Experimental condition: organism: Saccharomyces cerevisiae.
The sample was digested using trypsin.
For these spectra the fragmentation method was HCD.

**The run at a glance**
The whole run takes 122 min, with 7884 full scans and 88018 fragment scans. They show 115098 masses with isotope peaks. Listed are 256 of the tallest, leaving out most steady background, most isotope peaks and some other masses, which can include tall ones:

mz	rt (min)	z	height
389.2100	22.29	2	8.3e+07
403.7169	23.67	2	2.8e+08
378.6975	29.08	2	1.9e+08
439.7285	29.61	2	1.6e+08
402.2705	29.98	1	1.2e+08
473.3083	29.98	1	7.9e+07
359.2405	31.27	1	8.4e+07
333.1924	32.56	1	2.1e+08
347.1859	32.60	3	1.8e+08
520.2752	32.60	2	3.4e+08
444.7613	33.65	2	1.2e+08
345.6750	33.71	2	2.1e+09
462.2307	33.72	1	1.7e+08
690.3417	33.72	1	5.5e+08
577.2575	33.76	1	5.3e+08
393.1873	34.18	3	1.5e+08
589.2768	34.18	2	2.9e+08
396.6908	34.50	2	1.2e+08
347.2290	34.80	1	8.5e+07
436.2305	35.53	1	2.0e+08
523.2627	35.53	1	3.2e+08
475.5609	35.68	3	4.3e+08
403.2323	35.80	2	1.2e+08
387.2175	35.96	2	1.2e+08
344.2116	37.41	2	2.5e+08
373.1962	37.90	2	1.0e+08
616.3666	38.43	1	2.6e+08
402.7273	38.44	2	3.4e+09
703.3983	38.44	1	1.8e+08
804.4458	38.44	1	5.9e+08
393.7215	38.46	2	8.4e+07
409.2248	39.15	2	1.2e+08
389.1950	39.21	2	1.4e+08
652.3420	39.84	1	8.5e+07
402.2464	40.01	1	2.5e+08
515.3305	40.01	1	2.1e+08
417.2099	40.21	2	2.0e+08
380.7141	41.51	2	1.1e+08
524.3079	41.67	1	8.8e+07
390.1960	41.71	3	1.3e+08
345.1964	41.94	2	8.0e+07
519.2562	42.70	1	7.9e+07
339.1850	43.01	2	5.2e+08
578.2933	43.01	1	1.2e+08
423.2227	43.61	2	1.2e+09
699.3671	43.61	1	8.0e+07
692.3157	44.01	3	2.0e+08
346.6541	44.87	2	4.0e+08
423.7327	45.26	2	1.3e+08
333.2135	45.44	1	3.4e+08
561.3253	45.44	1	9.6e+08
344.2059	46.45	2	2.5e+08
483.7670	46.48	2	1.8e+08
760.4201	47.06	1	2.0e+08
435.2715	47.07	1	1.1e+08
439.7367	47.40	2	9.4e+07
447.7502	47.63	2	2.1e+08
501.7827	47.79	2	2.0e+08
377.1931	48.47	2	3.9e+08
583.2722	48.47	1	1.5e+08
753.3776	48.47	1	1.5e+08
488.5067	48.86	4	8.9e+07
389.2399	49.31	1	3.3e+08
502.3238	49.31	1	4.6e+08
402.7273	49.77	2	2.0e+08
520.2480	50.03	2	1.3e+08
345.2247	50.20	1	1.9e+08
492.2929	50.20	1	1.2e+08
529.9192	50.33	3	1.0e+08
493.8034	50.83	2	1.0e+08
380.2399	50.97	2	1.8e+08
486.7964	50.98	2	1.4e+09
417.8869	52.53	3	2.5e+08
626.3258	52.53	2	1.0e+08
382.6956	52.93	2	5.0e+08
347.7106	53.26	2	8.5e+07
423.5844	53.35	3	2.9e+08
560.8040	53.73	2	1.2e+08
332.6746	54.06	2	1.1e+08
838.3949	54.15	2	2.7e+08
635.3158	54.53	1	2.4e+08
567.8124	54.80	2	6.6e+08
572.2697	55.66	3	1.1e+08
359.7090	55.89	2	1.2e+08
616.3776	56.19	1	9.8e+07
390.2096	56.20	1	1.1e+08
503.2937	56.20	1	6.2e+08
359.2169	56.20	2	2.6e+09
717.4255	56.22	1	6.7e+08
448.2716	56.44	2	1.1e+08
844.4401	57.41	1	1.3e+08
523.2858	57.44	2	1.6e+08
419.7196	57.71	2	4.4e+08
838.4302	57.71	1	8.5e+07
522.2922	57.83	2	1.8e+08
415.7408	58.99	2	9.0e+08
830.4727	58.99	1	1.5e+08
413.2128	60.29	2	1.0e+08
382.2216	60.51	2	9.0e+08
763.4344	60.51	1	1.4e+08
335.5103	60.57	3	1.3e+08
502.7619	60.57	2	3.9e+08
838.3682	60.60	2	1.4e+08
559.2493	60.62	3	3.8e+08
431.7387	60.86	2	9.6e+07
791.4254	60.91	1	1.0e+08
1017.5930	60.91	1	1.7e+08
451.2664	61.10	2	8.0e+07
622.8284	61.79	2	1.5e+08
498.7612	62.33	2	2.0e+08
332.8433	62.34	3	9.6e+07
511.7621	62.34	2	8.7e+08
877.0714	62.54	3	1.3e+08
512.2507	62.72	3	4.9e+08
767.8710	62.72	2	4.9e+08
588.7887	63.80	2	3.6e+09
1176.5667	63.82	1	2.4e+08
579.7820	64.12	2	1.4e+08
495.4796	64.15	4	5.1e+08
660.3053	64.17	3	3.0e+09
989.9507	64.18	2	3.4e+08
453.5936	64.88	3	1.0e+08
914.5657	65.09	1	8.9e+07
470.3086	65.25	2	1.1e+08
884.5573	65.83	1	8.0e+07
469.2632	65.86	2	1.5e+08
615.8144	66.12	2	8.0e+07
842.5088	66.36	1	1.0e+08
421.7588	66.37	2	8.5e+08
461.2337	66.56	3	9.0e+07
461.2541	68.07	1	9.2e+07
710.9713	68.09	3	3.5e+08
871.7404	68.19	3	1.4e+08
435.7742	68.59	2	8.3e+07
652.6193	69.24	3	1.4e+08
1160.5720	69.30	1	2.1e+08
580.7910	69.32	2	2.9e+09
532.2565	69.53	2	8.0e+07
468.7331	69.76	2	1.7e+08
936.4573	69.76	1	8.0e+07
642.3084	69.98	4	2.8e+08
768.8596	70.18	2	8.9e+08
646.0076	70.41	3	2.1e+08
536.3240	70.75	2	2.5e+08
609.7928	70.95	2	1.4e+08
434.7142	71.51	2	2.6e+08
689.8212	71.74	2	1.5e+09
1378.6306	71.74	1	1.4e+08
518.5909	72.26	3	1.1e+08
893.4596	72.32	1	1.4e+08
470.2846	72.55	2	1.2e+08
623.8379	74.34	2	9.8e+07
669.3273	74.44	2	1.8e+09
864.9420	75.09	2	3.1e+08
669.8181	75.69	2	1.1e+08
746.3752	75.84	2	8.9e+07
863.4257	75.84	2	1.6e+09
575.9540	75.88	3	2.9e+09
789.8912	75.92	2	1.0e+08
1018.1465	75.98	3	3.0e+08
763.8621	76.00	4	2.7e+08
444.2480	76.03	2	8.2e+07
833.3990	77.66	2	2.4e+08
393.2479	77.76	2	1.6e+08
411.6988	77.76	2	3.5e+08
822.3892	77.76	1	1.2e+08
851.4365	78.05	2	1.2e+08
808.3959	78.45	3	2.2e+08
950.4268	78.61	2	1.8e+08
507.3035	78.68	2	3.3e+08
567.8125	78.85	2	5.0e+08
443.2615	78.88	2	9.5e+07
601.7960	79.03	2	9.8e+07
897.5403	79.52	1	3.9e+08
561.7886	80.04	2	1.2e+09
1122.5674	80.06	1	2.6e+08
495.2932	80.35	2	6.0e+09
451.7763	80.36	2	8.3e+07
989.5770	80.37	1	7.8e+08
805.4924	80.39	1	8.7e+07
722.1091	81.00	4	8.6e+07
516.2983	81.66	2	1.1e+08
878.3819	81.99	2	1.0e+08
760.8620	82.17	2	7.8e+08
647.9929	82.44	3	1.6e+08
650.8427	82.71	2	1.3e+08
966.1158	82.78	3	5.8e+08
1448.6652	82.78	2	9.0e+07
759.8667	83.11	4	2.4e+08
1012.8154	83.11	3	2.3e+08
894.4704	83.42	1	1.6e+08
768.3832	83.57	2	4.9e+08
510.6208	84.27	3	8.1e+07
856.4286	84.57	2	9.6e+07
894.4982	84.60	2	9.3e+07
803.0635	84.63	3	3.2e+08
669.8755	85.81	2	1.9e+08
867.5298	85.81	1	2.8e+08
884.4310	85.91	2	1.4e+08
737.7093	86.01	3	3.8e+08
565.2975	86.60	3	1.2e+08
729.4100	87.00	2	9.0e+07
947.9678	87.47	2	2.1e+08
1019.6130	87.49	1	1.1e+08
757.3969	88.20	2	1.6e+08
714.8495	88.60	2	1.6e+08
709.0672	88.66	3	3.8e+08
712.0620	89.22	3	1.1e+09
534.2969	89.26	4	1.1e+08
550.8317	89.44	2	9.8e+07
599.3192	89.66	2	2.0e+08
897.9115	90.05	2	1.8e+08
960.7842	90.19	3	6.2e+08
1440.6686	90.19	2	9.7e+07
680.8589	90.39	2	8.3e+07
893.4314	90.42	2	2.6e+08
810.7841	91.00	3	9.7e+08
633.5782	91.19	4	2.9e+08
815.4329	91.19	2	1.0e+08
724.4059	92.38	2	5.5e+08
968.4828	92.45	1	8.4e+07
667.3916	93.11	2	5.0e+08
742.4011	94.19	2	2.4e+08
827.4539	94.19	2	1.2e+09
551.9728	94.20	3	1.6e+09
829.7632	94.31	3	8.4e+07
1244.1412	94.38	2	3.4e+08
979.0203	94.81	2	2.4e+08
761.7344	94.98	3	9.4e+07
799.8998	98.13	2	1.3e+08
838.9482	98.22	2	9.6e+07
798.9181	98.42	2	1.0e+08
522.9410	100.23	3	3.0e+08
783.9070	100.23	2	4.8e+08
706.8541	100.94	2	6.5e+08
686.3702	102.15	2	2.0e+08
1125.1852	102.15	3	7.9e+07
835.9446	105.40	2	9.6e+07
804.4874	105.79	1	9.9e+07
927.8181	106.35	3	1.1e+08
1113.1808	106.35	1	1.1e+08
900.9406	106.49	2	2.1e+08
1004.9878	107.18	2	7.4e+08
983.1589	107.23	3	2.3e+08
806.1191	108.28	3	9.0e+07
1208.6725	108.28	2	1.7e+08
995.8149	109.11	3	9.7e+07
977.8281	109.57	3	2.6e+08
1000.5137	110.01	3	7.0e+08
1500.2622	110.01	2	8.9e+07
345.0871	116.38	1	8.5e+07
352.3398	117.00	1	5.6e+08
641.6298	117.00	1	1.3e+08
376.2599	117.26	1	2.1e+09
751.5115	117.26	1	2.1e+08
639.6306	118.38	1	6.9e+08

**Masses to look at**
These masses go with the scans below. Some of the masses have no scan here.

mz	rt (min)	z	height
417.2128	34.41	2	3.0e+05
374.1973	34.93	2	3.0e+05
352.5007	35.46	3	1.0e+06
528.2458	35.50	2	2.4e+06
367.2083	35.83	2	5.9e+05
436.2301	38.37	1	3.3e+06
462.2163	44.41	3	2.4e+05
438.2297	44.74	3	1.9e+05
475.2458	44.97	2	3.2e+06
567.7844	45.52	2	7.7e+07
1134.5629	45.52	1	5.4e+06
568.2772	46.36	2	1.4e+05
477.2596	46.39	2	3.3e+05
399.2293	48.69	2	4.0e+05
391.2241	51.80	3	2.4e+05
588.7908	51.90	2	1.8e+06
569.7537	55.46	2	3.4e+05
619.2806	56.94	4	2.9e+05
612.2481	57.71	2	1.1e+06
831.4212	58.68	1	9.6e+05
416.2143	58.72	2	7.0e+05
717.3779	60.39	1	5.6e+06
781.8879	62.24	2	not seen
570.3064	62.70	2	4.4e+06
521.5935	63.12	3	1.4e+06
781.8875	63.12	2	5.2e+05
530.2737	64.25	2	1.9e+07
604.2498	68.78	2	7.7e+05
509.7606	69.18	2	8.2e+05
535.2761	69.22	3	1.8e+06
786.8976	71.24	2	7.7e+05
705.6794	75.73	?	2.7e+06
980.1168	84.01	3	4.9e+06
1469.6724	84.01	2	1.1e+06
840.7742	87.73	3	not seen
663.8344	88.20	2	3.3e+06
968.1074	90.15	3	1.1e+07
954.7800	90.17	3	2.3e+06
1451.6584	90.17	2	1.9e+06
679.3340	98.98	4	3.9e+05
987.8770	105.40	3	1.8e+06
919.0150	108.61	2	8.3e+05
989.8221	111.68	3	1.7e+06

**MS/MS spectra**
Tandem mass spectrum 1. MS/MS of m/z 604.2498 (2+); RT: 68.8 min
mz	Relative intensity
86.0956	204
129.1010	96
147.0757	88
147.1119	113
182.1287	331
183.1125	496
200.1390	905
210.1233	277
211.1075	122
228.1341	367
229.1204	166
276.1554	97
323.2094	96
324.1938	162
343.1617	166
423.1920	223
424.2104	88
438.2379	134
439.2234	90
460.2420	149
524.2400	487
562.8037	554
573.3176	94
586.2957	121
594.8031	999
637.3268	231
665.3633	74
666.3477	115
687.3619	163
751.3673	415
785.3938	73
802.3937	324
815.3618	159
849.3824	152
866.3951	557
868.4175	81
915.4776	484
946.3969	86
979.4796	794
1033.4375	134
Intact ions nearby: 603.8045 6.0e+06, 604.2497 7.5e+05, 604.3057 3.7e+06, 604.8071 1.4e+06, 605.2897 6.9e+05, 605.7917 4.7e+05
Candidate sequences:
1) SSSMDEFYNK	fairly confident
Assigned peaks: y(1)-H2O at 129.1010; a(2) at 147.0757; y(1) at 147.1119; y(6) at 815.3618; y(7) at 946.3969; y(8) at 1033.4375
Likely co-fragmented peptide: QVLDNLTM(+15.99)EK, charge 2, m/z 603.81; its peaks: b(2) at 228.1341; y(2) at 276.1554; y(3) at 423.1920; y(4) at 524.2400; y(5) at 637.3268; y(6) at 751.3673; y(7) at 866.3951; y(8) at 979.4796

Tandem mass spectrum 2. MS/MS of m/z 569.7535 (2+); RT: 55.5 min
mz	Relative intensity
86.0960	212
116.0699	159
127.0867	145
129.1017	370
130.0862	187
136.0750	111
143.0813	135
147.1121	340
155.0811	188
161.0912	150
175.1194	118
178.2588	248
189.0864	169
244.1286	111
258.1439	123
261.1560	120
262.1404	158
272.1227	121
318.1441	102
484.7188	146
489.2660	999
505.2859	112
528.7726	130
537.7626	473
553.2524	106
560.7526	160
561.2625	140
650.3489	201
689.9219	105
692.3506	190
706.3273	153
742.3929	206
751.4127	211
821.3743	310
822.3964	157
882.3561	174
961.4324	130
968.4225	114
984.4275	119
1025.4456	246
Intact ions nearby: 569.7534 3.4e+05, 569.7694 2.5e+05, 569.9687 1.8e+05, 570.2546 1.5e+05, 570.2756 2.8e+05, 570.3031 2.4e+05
Candidate sequences:
1) GPYDHFM(+15.99)QK	confident
Assigned peaks: a(2) at 127.0867; y(1)-H2O at 129.1017; y(1)-NH3 at 130.0862; Y immonium at 136.0750; y(1) at 147.1121; b(2) at 155.0811; y(2)-NH3 at 258.1439; b(3) at 318.1441; parent-H2O²⁺ at 560.7526; y(5) at 706.3273; y(6) at 821.3743; y(7) at 984.4275

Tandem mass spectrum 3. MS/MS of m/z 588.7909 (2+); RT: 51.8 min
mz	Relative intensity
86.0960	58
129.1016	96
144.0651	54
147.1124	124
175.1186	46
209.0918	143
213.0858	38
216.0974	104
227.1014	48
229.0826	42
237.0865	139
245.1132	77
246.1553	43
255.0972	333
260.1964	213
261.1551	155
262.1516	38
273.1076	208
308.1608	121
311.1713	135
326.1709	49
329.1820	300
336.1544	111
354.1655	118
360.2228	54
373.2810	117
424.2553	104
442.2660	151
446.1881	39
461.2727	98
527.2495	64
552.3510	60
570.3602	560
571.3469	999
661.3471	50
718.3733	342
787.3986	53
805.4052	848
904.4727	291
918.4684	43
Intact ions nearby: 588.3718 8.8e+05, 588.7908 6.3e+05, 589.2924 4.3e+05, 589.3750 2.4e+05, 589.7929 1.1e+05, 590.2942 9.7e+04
Candidate sequences:
1) (+42.01)-ETVSGAETVNK	leaning
Assigned peaks: y(1)-H2O at 129.1016; a(1) at 144.0651; y(1) at 147.1124; int. SGA at 216.0974; a(2) at 245.1132; b(2)-H2O at 255.0972; y(2) at 261.1551; b(2) at 273.1076; b(3)-H2O at 354.1655; y(3) at 360.2228; y(4) at 461.2727; y(6) at 661.3471; y(7) at 718.3733; y(8)-H2O at 787.3986; y(8) at 805.4052; y(9) at 904.4727

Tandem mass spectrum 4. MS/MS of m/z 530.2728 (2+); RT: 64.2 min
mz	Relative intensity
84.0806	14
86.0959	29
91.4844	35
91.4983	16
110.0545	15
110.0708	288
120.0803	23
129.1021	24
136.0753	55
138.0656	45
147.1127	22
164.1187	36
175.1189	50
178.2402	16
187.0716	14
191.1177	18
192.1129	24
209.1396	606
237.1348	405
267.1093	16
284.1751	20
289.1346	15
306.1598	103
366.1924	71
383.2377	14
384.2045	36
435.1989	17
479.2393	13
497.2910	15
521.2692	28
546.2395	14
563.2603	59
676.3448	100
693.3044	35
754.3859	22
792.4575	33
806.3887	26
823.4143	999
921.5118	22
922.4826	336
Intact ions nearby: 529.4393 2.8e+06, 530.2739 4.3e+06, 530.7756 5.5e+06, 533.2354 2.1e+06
Candidate sequences:
1) HVFIQEMR	confident
Assigned peaks: L/I immonium at 86.0959; H immonium at 110.0708; F immonium at 120.0803; y(1) at 175.1189; a(2) at 209.1396; b(2) at 237.1348; y(2)-NH3 at 289.1346; y(2) at 306.1598; b(3)-H2O at 366.1924; b(3) at 384.2045; y(3) at 435.1989; b(4) at 497.2910; parent-H2O²⁺ at 521.2692; y(4)-NH3 at 546.2395; y(4) at 563.2603; y(5) at 676.3448; b(6) at 754.3859; y(6)-NH3 at 806.3887; y(6) at 823.4143; y(7) at 922.4826

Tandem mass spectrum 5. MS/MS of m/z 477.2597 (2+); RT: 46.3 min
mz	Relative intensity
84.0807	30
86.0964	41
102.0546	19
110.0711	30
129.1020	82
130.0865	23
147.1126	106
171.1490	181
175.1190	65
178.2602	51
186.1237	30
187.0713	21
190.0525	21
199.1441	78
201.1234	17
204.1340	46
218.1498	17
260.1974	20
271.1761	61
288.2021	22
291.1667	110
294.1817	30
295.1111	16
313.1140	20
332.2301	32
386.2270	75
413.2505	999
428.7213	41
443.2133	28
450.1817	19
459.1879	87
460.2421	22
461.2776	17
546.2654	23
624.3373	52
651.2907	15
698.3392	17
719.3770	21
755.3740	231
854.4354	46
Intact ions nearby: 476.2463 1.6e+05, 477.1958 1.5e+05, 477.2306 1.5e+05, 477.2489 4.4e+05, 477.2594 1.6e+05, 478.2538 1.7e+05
Candidate sequences:
1) VVMYEGKK	fairly confident
Assigned peaks: K-NH3 immonium at 84.0807; E immonium at 102.0546; y(1)-H2O at 129.1020; y(1)-NH3 at 130.0865; y(1) at 147.1126; a(2) at 171.1490; b(2) at 199.1441; y(3) at 332.2301; y(4) at 461.2776; y(5) at 624.3373; y(6) at 755.3740; y(7) at 854.4354

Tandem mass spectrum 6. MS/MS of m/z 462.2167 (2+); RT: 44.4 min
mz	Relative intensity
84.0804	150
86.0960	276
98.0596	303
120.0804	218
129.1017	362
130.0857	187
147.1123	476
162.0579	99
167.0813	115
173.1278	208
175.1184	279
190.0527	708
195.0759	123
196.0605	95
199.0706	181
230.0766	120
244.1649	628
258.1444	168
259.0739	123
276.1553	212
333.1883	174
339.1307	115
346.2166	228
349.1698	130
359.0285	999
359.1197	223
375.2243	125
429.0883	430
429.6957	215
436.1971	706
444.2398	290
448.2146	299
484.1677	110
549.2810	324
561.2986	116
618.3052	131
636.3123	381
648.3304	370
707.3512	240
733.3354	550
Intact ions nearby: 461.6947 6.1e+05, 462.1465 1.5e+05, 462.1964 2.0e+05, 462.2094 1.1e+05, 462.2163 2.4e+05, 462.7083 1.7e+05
Candidate sequences:
1) ESASISC[+71.0371]R	fairly confident
Assigned peaks: L/I immonium at 86.0960; y(1) at 175.1184; b(2)-H2O at 199.0706; y(3) at 436.1971; y(4) at 549.2810; y(5)-H2O at 618.3052; y(5) at 636.3123; y(6) at 707.3512

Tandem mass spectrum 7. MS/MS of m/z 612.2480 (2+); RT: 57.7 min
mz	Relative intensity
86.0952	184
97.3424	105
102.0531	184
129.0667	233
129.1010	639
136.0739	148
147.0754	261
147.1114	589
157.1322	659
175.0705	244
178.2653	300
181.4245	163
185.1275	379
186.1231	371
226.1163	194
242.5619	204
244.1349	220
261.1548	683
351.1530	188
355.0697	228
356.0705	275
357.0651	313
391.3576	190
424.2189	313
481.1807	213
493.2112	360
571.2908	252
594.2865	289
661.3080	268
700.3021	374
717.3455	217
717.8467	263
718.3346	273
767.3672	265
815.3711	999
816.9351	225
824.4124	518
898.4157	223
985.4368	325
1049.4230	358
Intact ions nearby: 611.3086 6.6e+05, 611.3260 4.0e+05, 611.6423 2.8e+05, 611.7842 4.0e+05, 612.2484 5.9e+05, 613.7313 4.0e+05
Relative to scan 1, the neutral mass is about 16.00 Da heavier. Shared peaks include that scan's y(1) and y(6). Shifted by that mass: that scan's y(8) to 1049.4230.
Candidate sequences:
1) SSSM(+15.99)DEFYNK	confident
Assigned peaks: y(1)-H2O at 129.1010; Y immonium at 136.0739; a(2) at 147.0754; y(1) at 147.1114; b(2) at 175.0705; y(2) at 261.1548; y(3) at 424.2189; y(4) at 571.2908; y(6) at 815.3711; y(8) at 1049.4230

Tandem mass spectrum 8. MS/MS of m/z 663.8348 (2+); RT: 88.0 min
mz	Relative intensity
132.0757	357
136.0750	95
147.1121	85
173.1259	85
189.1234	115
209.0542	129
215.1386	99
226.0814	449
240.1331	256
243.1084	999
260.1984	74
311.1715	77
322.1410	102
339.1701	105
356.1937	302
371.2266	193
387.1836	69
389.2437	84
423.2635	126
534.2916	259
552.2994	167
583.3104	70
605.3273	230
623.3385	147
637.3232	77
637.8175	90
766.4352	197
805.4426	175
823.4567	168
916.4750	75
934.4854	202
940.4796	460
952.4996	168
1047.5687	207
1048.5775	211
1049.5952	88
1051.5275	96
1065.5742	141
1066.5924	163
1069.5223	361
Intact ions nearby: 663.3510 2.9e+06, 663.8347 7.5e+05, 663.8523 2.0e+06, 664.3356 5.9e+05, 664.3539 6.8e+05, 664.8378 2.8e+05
Candidate sequences:
1) GSIEC[+71.0371]TIEYLK	fairly confident
Assigned peaks: Y immonium at 136.0750; y(1) at 147.1121; b(3)-H2O at 240.1331; y(2) at 260.1984; b(4) at 387.1836; y(3) at 423.2635; y(4)-H2O at 534.2916; y(4) at 552.2994; y(6) at 766.4352; y(7) at 940.4796; y(8)-H2O at 1051.5275; y(8) at 1069.5223

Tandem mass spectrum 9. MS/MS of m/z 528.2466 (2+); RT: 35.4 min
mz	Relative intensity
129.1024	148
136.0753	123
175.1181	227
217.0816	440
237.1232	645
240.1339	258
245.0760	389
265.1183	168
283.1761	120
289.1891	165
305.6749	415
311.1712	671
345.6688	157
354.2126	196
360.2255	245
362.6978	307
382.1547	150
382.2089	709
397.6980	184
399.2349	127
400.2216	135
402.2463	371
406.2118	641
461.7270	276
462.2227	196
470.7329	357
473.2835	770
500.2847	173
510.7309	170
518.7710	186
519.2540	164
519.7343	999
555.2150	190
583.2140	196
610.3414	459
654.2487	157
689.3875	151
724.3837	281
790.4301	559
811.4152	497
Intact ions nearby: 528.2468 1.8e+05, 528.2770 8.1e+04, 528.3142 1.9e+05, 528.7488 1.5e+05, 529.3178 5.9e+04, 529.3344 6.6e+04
Candidate sequences:
1) DESNHAINR	confident
Assigned peaks: y(1) at 175.1181; a(2) at 217.0816; b(2) at 245.0760; y(5)²⁺ at 305.6749; y(6)²⁺ at 362.6978; y(7)-NH3²⁺ at 397.6980; y(3) at 402.2463; y(7)²⁺ at 406.2118; y(8)-H2O²⁺ at 461.7270; y(8)-NH3²⁺ at 462.2227; y(8)²⁺ at 470.7329; y(4) at 473.2835; parent-NH3²⁺ at 519.7343; a(5) at 555.2150; b(5) at 583.2140; y(5) at 610.3414; b(6) at 654.2487; y(6) at 724.3837; y(7) at 811.4152

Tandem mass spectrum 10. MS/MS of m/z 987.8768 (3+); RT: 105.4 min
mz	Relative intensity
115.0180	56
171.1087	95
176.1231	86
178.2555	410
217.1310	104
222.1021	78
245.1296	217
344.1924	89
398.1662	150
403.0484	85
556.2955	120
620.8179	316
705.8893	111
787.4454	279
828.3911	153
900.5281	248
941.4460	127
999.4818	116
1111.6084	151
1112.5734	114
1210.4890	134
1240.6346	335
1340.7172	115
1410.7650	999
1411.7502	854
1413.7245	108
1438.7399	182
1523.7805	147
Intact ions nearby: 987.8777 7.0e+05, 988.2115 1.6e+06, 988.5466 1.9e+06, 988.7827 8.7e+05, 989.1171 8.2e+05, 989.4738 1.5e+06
Candidate sequences:
1) YGSLHGNVLGLEVVLPNGEIISNINALR	tentative
Assigned peaks: int. PNGE at 398.1662; b(11)²⁺ at 556.2955; b(12)²⁺ at 620.8179; y(13)²⁺ at 705.8893; y(7) at 787.4454; b(8) at 828.3911; y(8) at 900.5281; b(11) at 1111.6084; b(12) at 1240.6346; y(13) at 1410.7650

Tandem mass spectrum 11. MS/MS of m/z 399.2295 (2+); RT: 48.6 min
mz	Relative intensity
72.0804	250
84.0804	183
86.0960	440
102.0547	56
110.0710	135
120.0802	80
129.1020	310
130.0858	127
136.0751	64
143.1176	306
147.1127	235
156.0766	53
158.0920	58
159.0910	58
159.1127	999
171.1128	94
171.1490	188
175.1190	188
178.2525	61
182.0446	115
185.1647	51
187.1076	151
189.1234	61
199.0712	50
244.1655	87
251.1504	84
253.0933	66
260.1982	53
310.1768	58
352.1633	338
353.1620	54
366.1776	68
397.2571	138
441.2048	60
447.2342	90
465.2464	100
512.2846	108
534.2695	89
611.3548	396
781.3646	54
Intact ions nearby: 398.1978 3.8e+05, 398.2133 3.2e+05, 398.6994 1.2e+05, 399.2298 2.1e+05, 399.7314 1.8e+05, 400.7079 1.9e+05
Candidate sequences:
1) SVVDHIK	fairly confident
Assigned peaks: V immonium at 72.0804; K-NH3 immonium at 84.0804; L/I immonium at 86.0960; H immonium at 110.0710; y(1)-H2O at 129.1020; y(1)-NH3 at 130.0858; y(1) at 147.1127; a(2) at 159.1127; b(2) at 187.1076; int. HI at 251.1504; int. DH at 253.0933; y(2) at 260.1982; int. VDH at 352.1633; int. DHI at 366.1776; y(3) at 397.2571; int. VDHI at 465.2464; y(4) at 512.2846; y(5) at 611.3548

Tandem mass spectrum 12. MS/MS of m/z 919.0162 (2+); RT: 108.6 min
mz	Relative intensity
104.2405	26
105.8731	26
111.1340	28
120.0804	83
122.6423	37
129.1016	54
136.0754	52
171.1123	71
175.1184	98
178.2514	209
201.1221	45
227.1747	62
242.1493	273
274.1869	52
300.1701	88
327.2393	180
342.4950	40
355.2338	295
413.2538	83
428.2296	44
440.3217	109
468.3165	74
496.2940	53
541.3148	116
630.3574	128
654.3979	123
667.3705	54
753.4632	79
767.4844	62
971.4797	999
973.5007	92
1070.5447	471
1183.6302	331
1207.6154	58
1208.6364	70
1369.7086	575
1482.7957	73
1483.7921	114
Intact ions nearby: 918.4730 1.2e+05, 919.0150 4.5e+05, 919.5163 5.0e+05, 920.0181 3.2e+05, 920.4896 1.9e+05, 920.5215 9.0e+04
Candidate sequences:
1) LGALIWLVPEDINEVR	confident
Assigned peaks: b(2) at 171.1123; y(1) at 175.1184; int. LI at 227.1747; b(3) at 242.1493; y(2) at 274.1869; int. IW at 300.1701; a(4) at 327.2393; b(4) at 355.2338; int. LIW at 413.2538; a(5) at 440.3217; b(5) at 468.3165; int. WLVP at 496.2940; y(5) at 630.3574; b(6) at 654.3979; b(7) at 767.4844; y(8) at 971.4797; y(9) at 1070.5447; y(10) at 1183.6302; y(11) at 1369.7086; y(12) at 1482.7957; y(12)+i at 1483.7921

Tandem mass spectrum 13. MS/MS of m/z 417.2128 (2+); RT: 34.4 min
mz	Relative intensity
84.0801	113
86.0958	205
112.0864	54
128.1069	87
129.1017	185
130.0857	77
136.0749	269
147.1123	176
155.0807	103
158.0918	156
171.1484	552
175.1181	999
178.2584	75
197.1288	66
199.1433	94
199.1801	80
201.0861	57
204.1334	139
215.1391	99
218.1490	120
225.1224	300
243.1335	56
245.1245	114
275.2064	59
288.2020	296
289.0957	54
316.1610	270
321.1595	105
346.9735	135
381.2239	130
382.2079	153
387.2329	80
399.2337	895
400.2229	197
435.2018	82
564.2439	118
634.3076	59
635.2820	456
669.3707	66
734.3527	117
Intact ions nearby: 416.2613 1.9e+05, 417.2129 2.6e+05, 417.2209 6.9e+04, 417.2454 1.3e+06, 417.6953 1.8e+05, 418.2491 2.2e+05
Candidate sequences:
1) VVAENC[+71.0371]K	fairly confident
Assigned peaks: K-NH3 immonium at 84.0801; y(1)-H2O at 129.1017; y(1)-NH3 at 130.0857; y(1) at 147.1123; a(2) at 171.1484; b(2) at 199.1433; y(2) at 321.1595; y(3) at 435.2018; y(4) at 564.2439; y(5) at 635.2820; y(6) at 734.3527

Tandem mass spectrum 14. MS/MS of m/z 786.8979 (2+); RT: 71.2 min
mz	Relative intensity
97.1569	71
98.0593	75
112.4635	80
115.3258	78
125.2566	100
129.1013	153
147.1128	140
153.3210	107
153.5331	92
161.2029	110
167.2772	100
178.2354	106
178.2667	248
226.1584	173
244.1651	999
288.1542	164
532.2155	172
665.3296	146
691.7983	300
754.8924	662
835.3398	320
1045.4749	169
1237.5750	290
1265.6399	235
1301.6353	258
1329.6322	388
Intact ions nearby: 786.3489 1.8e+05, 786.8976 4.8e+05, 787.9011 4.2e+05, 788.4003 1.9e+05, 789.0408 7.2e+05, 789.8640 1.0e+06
Candidate sequences:
1) (+42.01)-RSMDGM(+15.99)VPIANVPK	doubtful
Assigned peaks: y(1)-H2O at 129.1013; y(1) at 147.1128; y(2) at 244.1651; b(4) at 532.2155; b(12)²⁺ at 665.3296; parent-CH4SO²⁺ at 754.8924; b(7) at 835.3398; b(9) at 1045.4749; a(12) at 1301.6353; b(12) at 1329.6322

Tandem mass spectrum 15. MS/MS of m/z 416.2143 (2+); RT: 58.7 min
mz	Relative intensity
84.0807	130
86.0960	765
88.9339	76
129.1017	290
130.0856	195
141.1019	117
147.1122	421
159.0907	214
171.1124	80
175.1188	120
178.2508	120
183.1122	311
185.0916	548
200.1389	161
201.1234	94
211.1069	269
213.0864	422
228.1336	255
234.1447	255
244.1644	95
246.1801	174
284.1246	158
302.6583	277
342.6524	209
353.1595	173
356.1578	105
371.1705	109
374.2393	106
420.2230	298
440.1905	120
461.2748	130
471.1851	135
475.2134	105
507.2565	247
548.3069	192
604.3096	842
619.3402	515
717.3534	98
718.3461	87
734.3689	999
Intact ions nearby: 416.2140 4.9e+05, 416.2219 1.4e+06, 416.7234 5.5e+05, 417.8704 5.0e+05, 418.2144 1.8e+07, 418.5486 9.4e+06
Candidate sequences:
1) PDASSQVK	confident
Assigned peaks: K-NH3 immonium at 84.0807; y(1)-H2O at 129.1017; y(1)-NH3 at 130.0856; y(1) at 147.1122; a(2) at 185.0916; b(2) at 213.0864; y(2) at 246.1801; b(3) at 284.1246; y(3) at 374.2393; y(4) at 461.2748; y(5) at 548.3069; y(6) at 619.3402; y(7) at 734.3689

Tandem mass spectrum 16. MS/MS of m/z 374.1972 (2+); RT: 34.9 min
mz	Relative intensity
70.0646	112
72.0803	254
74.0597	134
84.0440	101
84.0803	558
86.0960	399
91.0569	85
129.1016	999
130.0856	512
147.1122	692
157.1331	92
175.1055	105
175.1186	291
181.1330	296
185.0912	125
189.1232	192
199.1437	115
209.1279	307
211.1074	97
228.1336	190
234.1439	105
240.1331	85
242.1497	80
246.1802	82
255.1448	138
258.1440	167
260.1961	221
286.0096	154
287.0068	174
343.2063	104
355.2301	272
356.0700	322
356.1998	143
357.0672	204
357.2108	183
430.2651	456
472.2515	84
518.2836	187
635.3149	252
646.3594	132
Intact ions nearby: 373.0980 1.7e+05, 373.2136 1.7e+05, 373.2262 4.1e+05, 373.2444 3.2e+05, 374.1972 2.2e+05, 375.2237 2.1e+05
Candidate sequences:
1) TTDPSVK	leaning
Assigned peaks: P immonium at 70.0646; V immonium at 72.0803; a(1) at 74.0597; K-NH3 immonium at 84.0803; y(1)-H2O at 129.1016; y(1)-NH3 at 130.0856; y(1) at 147.1122; a(2) at 175.1055; b(2)-H2O at 185.0912; y(2) at 246.1802; y(4) at 430.2651

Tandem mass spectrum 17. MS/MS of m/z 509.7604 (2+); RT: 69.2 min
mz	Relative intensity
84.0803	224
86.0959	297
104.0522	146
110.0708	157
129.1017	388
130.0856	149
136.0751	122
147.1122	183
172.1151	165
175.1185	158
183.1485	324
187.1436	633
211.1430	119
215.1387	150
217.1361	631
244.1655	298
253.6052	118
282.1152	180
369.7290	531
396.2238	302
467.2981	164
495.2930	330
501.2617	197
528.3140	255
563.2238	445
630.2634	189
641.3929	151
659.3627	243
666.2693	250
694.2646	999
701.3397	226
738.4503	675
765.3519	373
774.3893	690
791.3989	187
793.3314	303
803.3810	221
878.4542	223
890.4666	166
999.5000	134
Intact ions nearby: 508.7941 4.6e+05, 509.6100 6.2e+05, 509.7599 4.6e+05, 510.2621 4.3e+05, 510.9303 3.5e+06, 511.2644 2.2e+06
Candidate sequences:
1) MIDYLHAR	fairly confident
Assigned peaks: L/I immonium at 86.0959; M immonium at 104.0522; H immonium at 110.0708; Y immonium at 136.0751; y(1) at 175.1185; a(2) at 217.1361; y(5) at 659.3627; y(6) at 774.3893

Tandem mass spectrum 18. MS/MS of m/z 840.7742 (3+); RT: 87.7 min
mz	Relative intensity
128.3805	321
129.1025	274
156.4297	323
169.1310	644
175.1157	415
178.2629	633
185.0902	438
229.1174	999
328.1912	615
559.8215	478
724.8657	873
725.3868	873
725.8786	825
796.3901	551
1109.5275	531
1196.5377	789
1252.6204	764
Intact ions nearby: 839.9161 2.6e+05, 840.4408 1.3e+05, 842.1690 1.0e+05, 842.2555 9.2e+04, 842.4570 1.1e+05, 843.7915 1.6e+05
Candidate sequences: no confident match

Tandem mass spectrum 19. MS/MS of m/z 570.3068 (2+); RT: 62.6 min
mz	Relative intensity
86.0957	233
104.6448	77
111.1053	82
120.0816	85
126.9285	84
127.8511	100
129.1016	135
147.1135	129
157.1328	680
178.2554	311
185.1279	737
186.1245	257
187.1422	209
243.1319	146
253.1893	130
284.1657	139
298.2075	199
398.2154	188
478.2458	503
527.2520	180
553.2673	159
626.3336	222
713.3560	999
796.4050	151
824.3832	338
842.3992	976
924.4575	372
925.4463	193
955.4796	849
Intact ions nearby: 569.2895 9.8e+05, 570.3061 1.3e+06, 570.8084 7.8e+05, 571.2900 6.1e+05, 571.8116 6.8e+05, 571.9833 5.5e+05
Candidate sequences:
1) ALLESVENHK	confident
Assigned peaks: L/I immonium at 86.0957; y(1)-H2O at 129.1016; y(1) at 147.1135; a(2) at 157.1328; b(2) at 185.1279; int. LE at 243.1319; b(3) at 298.2075; y(3) at 398.2154; y(8)²⁺ at 478.2458; y(4) at 527.2520; y(5) at 626.3336; y(6) at 713.3560; y(7)-H2O at 824.3832; y(7) at 842.3992; y(8) at 955.4796

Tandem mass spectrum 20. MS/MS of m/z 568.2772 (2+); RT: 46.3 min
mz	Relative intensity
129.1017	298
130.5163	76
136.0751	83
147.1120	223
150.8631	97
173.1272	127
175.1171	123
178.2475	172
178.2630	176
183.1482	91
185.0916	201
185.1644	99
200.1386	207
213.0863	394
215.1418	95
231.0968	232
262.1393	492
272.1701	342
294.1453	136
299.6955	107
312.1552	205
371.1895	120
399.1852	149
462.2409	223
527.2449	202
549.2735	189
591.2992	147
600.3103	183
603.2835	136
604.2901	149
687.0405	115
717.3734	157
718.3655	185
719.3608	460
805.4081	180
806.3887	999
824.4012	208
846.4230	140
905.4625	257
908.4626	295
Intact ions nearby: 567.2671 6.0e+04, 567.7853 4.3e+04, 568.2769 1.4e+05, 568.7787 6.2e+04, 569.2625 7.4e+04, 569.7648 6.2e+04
Candidate sequences:
1) ETVSGAETVN(+0.98)K	confident
Assigned peaks: y(1)-H2O at 129.1017; y(1) at 147.1120; b(2)-H2O at 213.0863; b(2) at 231.0968; y(2) at 262.1393; b(3)-H2O at 312.1552; b(4)-H2O at 399.1852; b(6)-H2O at 527.2449; y(5) at 591.2992; y(7) at 719.3608; y(8) at 806.3887; y(9) at 905.4625

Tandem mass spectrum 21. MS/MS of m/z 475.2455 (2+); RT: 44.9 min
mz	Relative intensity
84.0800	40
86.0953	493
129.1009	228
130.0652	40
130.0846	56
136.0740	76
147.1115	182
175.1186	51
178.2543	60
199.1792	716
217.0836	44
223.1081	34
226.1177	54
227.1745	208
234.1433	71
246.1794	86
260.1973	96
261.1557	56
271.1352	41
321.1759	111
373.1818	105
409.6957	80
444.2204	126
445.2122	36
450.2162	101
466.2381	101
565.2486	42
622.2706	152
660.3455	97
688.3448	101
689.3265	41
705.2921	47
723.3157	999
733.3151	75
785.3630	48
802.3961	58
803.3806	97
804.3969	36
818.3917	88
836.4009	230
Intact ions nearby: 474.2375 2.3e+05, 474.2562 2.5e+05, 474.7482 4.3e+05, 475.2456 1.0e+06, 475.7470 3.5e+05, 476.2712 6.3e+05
Candidate sequences:
1) ILTGDESSK	confident
Assigned peaks: K-NH3 immonium at 84.0800; L/I immonium at 86.0953; y(1)-H2O at 129.1009; y(1)-NH3 at 130.0846; y(1) at 147.1115; a(2) at 199.1792; int. ES at 217.0836; b(2) at 227.1745; y(2) at 234.1433; y(3) at 321.1759; y(8)-H2O²⁺ at 409.6957; y(4) at 450.2162; parent-H2O²⁺ at 466.2381; y(5) at 565.2486; y(6) at 622.2706; y(7)-H2O at 705.2921; y(7) at 723.3157; b(8)-H2O at 785.3630; b(8) at 803.3806; y(8)-H2O at 818.3917; y(8) at 836.4009

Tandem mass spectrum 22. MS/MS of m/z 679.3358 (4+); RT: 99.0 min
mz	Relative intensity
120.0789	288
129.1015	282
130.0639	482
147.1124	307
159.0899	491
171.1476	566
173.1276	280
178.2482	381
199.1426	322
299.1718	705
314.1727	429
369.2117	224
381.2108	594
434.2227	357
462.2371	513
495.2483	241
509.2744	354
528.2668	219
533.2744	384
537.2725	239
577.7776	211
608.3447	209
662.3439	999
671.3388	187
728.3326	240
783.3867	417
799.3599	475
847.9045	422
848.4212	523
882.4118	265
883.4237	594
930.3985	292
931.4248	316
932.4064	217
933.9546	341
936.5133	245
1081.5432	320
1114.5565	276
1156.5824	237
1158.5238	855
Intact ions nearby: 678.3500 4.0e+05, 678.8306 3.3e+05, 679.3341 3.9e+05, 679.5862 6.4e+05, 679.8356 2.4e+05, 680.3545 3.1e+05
Candidate sequences:
1) KVEASFWTAEEIELAKDTEDFQK	fairly confident
Assigned peaks: F immonium at 120.0789; y(1)-H2O at 129.1015; y(1) at 147.1124; W immonium at 159.0899; y(4) at 537.2725; b(6) at 662.3439; y(13)²⁺ at 783.3867; y(14)²⁺ at 847.9045; b(7) at 848.4212; y(15)²⁺ at 883.4237; y(16)²⁺ at 933.9546

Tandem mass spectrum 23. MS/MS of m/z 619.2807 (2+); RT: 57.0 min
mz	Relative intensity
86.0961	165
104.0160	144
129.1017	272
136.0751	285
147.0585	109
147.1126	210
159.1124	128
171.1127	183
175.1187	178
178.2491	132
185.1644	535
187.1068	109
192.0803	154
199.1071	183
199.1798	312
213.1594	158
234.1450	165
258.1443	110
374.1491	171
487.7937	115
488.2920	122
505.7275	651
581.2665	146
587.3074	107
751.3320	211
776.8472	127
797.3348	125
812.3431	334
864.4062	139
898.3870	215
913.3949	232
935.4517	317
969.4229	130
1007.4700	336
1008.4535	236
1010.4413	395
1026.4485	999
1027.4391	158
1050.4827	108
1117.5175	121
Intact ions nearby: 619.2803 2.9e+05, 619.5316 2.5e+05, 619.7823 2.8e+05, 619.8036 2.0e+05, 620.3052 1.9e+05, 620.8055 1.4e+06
Candidate sequences:
1) C[+71.0371]QALTENEMK	fairly confident
Assigned peaks: L/I immonium at 86.0961; y(1)-H2O at 129.1017; a(1) at 147.0585; y(1) at 147.1126; b(3) at 374.1491; y(6) at 751.3320; y(7) at 864.4062; y(8) at 935.4517

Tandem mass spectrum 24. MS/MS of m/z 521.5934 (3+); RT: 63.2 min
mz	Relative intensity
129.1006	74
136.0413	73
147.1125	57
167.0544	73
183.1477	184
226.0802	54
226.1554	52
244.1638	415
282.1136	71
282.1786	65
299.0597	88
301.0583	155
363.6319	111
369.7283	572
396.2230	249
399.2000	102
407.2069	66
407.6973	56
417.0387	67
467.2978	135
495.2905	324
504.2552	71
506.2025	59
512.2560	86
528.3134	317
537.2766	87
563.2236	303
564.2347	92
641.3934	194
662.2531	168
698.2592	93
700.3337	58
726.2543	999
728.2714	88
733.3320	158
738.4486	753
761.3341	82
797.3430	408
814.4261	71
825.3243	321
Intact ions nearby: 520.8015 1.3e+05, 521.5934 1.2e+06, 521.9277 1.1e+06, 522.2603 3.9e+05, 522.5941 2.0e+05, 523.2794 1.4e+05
Candidate sequences:
1) RSM(+15.99)DGM(+31.99)VPIANVPK	fairly confident
Assigned peaks: y(1)-H2O at 129.1006; y(1) at 147.1125; y(2)-H2O at 226.1554; y(2) at 244.1638; b(5)²⁺ at 282.1136; int. PIA at 282.1786; b(6)²⁺ at 363.6319; y(7)²⁺ at 369.7283; int. PIAN at 396.2230; int. PIANV at 495.2905; b(4) at 506.2025; y(5) at 528.3134; b(5) at 563.2236; y(6) at 641.3934; b(6)-CH4SO at 662.2531; a(6) at 698.2592; b(6) at 726.2543; y(7) at 738.4486; b(7) at 825.3243

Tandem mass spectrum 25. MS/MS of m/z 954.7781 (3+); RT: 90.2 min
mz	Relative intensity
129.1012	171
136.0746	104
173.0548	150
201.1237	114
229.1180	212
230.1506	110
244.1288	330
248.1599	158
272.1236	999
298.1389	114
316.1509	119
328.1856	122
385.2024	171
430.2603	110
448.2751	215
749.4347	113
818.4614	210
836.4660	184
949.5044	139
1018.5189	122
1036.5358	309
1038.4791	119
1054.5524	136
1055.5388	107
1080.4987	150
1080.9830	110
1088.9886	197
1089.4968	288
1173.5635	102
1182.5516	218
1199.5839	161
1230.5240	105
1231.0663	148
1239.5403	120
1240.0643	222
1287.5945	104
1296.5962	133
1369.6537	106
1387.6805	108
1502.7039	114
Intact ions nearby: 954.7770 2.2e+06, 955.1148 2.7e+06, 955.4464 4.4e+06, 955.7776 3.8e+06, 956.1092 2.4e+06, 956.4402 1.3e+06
Candidate sequences: no reliable match

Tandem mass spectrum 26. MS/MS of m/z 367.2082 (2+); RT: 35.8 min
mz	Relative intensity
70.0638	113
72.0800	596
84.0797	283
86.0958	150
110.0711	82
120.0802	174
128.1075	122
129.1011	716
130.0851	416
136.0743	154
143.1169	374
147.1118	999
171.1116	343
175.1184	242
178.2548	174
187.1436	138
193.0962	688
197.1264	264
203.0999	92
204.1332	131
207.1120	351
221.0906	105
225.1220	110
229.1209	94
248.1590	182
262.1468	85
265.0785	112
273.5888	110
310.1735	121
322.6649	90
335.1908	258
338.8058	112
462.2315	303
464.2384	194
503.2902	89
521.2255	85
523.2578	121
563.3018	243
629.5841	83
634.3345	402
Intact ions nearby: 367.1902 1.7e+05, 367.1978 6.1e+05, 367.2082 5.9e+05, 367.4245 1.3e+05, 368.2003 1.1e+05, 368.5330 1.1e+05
Candidate sequences:
1) VAVESTK	confident
Assigned peaks: V immonium at 72.0800; K-NH3 immonium at 84.0797; y(1)-H2O at 129.1011; y(1)-NH3 at 130.0851; a(2) at 143.1169; y(1) at 147.1118; b(2) at 171.1116; y(2) at 248.1590; y(3) at 335.1908; y(5) at 563.3018; y(6) at 634.3345

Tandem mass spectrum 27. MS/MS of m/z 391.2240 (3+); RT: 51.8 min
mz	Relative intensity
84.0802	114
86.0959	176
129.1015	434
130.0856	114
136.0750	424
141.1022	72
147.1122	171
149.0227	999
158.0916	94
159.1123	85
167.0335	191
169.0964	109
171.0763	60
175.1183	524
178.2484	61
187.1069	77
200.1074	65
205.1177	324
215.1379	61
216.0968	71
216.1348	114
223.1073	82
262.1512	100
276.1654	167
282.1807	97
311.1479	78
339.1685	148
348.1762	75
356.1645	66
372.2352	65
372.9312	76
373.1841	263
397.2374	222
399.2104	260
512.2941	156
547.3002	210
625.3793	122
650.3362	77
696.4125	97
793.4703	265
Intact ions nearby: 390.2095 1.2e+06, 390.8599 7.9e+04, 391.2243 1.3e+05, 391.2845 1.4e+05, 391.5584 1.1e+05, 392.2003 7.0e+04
Candidate sequences:
1) YSKPALLHSR	confident
Assigned peaks: K-NH3 immonium at 84.0802; L/I immonium at 86.0959; Y immonium at 136.0750; y(1)-NH3 at 158.0916; y(1) at 175.1183; y(3)²⁺ at 200.1074; a(2) at 223.1073; y(2) at 262.1512; int. PAL at 282.1807; y(7)²⁺ at 397.2374; y(3) at 399.2104; y(4) at 512.2941; y(5) at 625.3793; y(6) at 696.4125; y(7) at 793.4703

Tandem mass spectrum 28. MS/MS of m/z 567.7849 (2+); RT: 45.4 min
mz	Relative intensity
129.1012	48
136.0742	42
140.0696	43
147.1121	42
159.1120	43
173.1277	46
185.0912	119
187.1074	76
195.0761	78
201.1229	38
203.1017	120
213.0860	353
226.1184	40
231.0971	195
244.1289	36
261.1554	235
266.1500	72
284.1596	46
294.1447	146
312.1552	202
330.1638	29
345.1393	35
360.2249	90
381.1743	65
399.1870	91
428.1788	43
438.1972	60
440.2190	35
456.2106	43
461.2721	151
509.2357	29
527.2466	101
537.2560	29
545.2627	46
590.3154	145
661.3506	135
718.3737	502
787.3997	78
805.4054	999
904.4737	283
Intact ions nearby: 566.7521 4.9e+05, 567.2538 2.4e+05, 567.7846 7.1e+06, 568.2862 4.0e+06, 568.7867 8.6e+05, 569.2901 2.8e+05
Relative to scan 20, this peptide measures about 0.98 Da lighter. The peaks in common include scan 20's b(2) and y(1). Moved by the same mass: that scan's y(2) to 261.1554, y(5) to 590.3154, y(7) to 718.3737, y(8) to 805.4054, y(9) to 904.4737.
Candidate sequences:
1) ETVSGAETVNK	confident
Assigned peaks: y(1)-H2O at 129.1012; y(1) at 147.1121; int. VS-CO at 159.1120; int. TV-CO at 173.1277; int. VS at 187.1074; int. TV at 201.1229; a(2) at 203.1017; b(2)-H2O at 213.0860; b(2) at 231.0971; y(2)-NH3 at 244.1289; y(2) at 261.1554; b(3)-H2O at 312.1552; b(3) at 330.1638; int. SGAE at 345.1393; y(3) at 360.2249; b(4)-H2O at 399.1870; b(5)-H2O at 456.2106; y(4) at 461.2721; b(6)-H2O at 527.2466; b(6) at 545.2627; y(5) at 590.3154; y(6) at 661.3506; y(7) at 718.3737; y(8)-H2O at 787.3997; y(8) at 805.4054; y(9) at 904.4737

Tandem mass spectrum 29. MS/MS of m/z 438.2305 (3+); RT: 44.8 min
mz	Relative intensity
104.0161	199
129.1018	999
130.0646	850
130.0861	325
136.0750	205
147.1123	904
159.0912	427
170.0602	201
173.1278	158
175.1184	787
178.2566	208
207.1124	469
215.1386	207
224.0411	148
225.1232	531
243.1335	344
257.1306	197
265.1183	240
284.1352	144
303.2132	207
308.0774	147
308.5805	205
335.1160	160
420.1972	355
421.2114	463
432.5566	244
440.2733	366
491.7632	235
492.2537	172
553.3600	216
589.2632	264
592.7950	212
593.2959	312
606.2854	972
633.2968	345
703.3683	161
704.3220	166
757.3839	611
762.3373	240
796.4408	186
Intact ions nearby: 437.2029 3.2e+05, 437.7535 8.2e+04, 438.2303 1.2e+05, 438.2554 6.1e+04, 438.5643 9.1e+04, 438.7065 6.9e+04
Candidate sequences:
1) KSDWNELHKR	confident
Assigned peaks: W immonium at 159.0912; y(1) at 175.1184; y(2) at 303.2132; parent-NH3³⁺ at 432.5566; y(3) at 440.2733; y(7)²⁺ at 491.7632; y(4) at 553.3600; y(9)²⁺ at 592.7950; y(9)²⁺+i at 593.2959; y(6) at 796.4408

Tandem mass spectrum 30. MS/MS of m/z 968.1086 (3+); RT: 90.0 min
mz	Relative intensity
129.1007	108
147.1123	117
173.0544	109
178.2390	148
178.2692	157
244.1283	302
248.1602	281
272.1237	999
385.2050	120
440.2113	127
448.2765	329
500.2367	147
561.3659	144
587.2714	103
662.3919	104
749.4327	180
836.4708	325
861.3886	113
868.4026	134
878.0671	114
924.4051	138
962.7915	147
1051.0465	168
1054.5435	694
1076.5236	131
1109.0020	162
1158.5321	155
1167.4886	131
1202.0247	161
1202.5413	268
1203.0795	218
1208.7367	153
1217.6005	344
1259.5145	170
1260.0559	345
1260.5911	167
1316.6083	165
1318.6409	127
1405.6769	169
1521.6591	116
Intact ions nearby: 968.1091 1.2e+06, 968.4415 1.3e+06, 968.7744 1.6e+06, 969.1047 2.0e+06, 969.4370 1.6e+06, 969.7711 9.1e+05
Candidate sequences:
1) DGVLDSVTDQDSKDSTYSMSSTLSLTK and a sodium ion in place of a proton (+21.982 Da), position not fixed by the fragments	fairly confident
Assigned peaks: y(1)-H2O at 129.1007; y(1) at 147.1123; b(2) at 173.0544; a(3) at 244.1283; y(2) at 248.1602; b(3) at 272.1237; b(4) at 385.2050; y(4) at 448.2765; b(5) at 500.2367; y(5) at 561.3659; b(6) at 587.2714; y(7) at 749.4327; y(8) at 836.4708; b(9) at 924.4051; y(10) at 1054.5435; y(20)²⁺ at 1109.0020; y(21)²⁺ at 1158.5321; b(11) at 1167.4886; y(22)²⁺ at 1202.0247; y(11) at 1217.6005; y(12) at 1318.6409; y(13) at 1405.6769

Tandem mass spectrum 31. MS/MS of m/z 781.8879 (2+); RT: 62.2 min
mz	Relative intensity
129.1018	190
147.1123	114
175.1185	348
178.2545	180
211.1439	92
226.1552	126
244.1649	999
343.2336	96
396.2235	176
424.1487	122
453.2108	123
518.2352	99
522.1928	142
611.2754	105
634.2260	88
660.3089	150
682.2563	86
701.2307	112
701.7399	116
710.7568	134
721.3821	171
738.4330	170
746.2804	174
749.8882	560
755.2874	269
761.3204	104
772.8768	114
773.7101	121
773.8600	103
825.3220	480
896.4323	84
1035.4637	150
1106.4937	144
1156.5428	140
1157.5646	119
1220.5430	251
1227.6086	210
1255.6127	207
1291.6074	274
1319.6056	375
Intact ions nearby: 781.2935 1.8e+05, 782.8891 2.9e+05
Same neutral mass as scan 24, at another charge. A modification may sit on another residue here, which would move the fragments between the two sites. Recurring here: that scan's b(7), y(1) and y(2).
Candidate sequences:
1) RSM(+31.99)DGM(+15.99)VPIANVPK	leaning
Assigned peaks: y(1)-H2O at 129.1018; y(1) at 147.1123; y(2)-H2O at 226.1552; y(2) at 244.1649; y(3) at 343.2336; int. PIAN at 396.2235; b(9)²⁺ at 518.2352; b(4) at 522.1928; b(12)²⁺ at 660.3089; parent-CH4SO²⁺ at 749.8882; b(7)-CH4SO at 761.3204; parent-H2O²⁺ at 772.8768; b(7) at 825.3220; b(9) at 1035.4637; b(10) at 1106.4937; b(11)-CH4SO at 1156.5428; b(11) at 1220.5430; b(12)-CH4SO at 1255.6127; a(12) at 1291.6074; b(12) at 1319.6056

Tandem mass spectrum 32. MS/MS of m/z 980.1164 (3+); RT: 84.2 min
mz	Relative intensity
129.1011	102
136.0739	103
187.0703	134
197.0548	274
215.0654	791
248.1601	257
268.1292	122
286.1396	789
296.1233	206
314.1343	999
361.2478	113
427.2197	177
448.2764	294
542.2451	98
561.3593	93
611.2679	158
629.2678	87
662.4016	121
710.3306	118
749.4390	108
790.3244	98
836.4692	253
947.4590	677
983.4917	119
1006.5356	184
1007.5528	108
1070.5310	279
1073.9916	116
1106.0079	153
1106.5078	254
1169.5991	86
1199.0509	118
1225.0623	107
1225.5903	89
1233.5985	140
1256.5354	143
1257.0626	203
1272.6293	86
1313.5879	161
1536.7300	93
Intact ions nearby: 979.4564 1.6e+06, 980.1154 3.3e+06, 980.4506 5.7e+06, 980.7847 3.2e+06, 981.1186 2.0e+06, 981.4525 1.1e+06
Against scan 30, this peptide measures about 36.02 Da heavier. Recurring here: that scan's y(2), y(4), y(5), y(7) and y(8).
Candidate sequences:
1) (+42.01)-DGVLDSVTDQDSKDSTYSM(+15.99)SSTLSLTK	fairly confident
Assigned peaks: y(1)-H2O at 129.1011; Y immonium at 136.0739; a(2) at 187.0703; b(2)-H2O at 197.0548; b(2) at 215.0654; y(2) at 248.1601; a(3) at 286.1396; b(3)-H2O at 296.1233; b(3) at 314.1343; y(3) at 361.2478; b(4) at 427.2197; y(4) at 448.2764; b(5) at 542.2451; y(5) at 561.3593; b(6)-H2O at 611.2679; b(6) at 629.2678; y(6) at 662.4016; b(7)-H2O at 710.3306; y(7) at 749.4390; y(8) at 836.4692; y(9) at 983.4917; y(10)-CH4SO at 1006.5356; y(10) at 1070.5310; y(20)²⁺ at 1106.0079; y(20)²⁺+i at 1106.5078; y(11)-CH4SO at 1169.5991; y(22)²⁺ at 1199.0509; y(11) at 1233.5985; b(12)-H2O at 1256.5354; y(14) at 1536.7300

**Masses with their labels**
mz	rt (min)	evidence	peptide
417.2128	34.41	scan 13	VVAENC[+71.0371]K
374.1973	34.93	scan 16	TTDPSVK (uncertain)
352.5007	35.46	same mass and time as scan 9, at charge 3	DESNHAINR
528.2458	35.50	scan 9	DESNHAINR
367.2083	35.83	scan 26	VAVESTK
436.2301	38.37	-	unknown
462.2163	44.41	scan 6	ESASISC[+71.0371]R
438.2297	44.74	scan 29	KSDWNELHKR
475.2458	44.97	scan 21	ILTGDESSK
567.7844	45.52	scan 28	ETVSGAETVNK
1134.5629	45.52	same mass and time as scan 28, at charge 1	ETVSGAETVNK
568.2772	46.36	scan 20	ETVSGAETVN(+0.98)K
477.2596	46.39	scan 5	VVMYEGKK
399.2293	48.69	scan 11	SVVDHIK
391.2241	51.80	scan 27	YSKPALLHSR
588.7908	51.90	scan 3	(+42.01)-ETVSGAETVNK (uncertain)
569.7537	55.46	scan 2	GPYDHFM(+15.99)QK
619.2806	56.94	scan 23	C[+71.0371]QALTENEMK
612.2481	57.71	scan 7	SSSM(+15.99)DEFYNK
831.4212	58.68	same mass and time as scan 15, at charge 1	PDASSQVK
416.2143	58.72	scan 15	PDASSQVK
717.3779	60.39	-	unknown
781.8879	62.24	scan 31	RSM(+31.99)DGM(+15.99)VPIANVPK (uncertain)
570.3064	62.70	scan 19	ALLESVENHK
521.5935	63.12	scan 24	RSM(+15.99)DGM(+31.99)VPIANVPK
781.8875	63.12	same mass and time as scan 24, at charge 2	RSM(+15.99)DGM(+31.99)VPIANVPK
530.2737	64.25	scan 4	HVFIQEMR
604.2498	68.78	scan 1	SSSMDEFYNK
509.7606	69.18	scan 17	MIDYLHAR
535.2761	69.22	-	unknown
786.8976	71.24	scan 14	(+42.01)-RSMDGM(+15.99)VPIANVPK (only a guess)
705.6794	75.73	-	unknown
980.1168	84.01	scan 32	(+42.01)-DGVLDSVTDQDSKDSTYSM(+15.99)SSTLSLTK
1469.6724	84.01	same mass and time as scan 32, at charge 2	(+42.01)-DGVLDSVTDQDSKDSTYSM(+15.99)SSTLSLTK
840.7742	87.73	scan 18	unknown
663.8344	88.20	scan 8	GSIEC[+71.0371]TIEYLK
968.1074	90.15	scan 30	DGVLDSVTDQDSKDSTYSMSSTLSLTK, carrying a sodium ion in place of a proton (+21.982 Da) at an undetermined site
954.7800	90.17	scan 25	unknown
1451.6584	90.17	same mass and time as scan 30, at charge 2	DGVLDSVTDQDSKDSTYSMSSTLSLTK with a sodium ion in place of a proton (+21.982 Da) (unlocalised)
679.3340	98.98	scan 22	KVEASFWTAEEIELAKDTEDFQK
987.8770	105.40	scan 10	YGSLHGNVLGLEVVLPNGEIISNINALR (uncertain)
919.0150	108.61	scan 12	LGALIWLVPEDINEVR
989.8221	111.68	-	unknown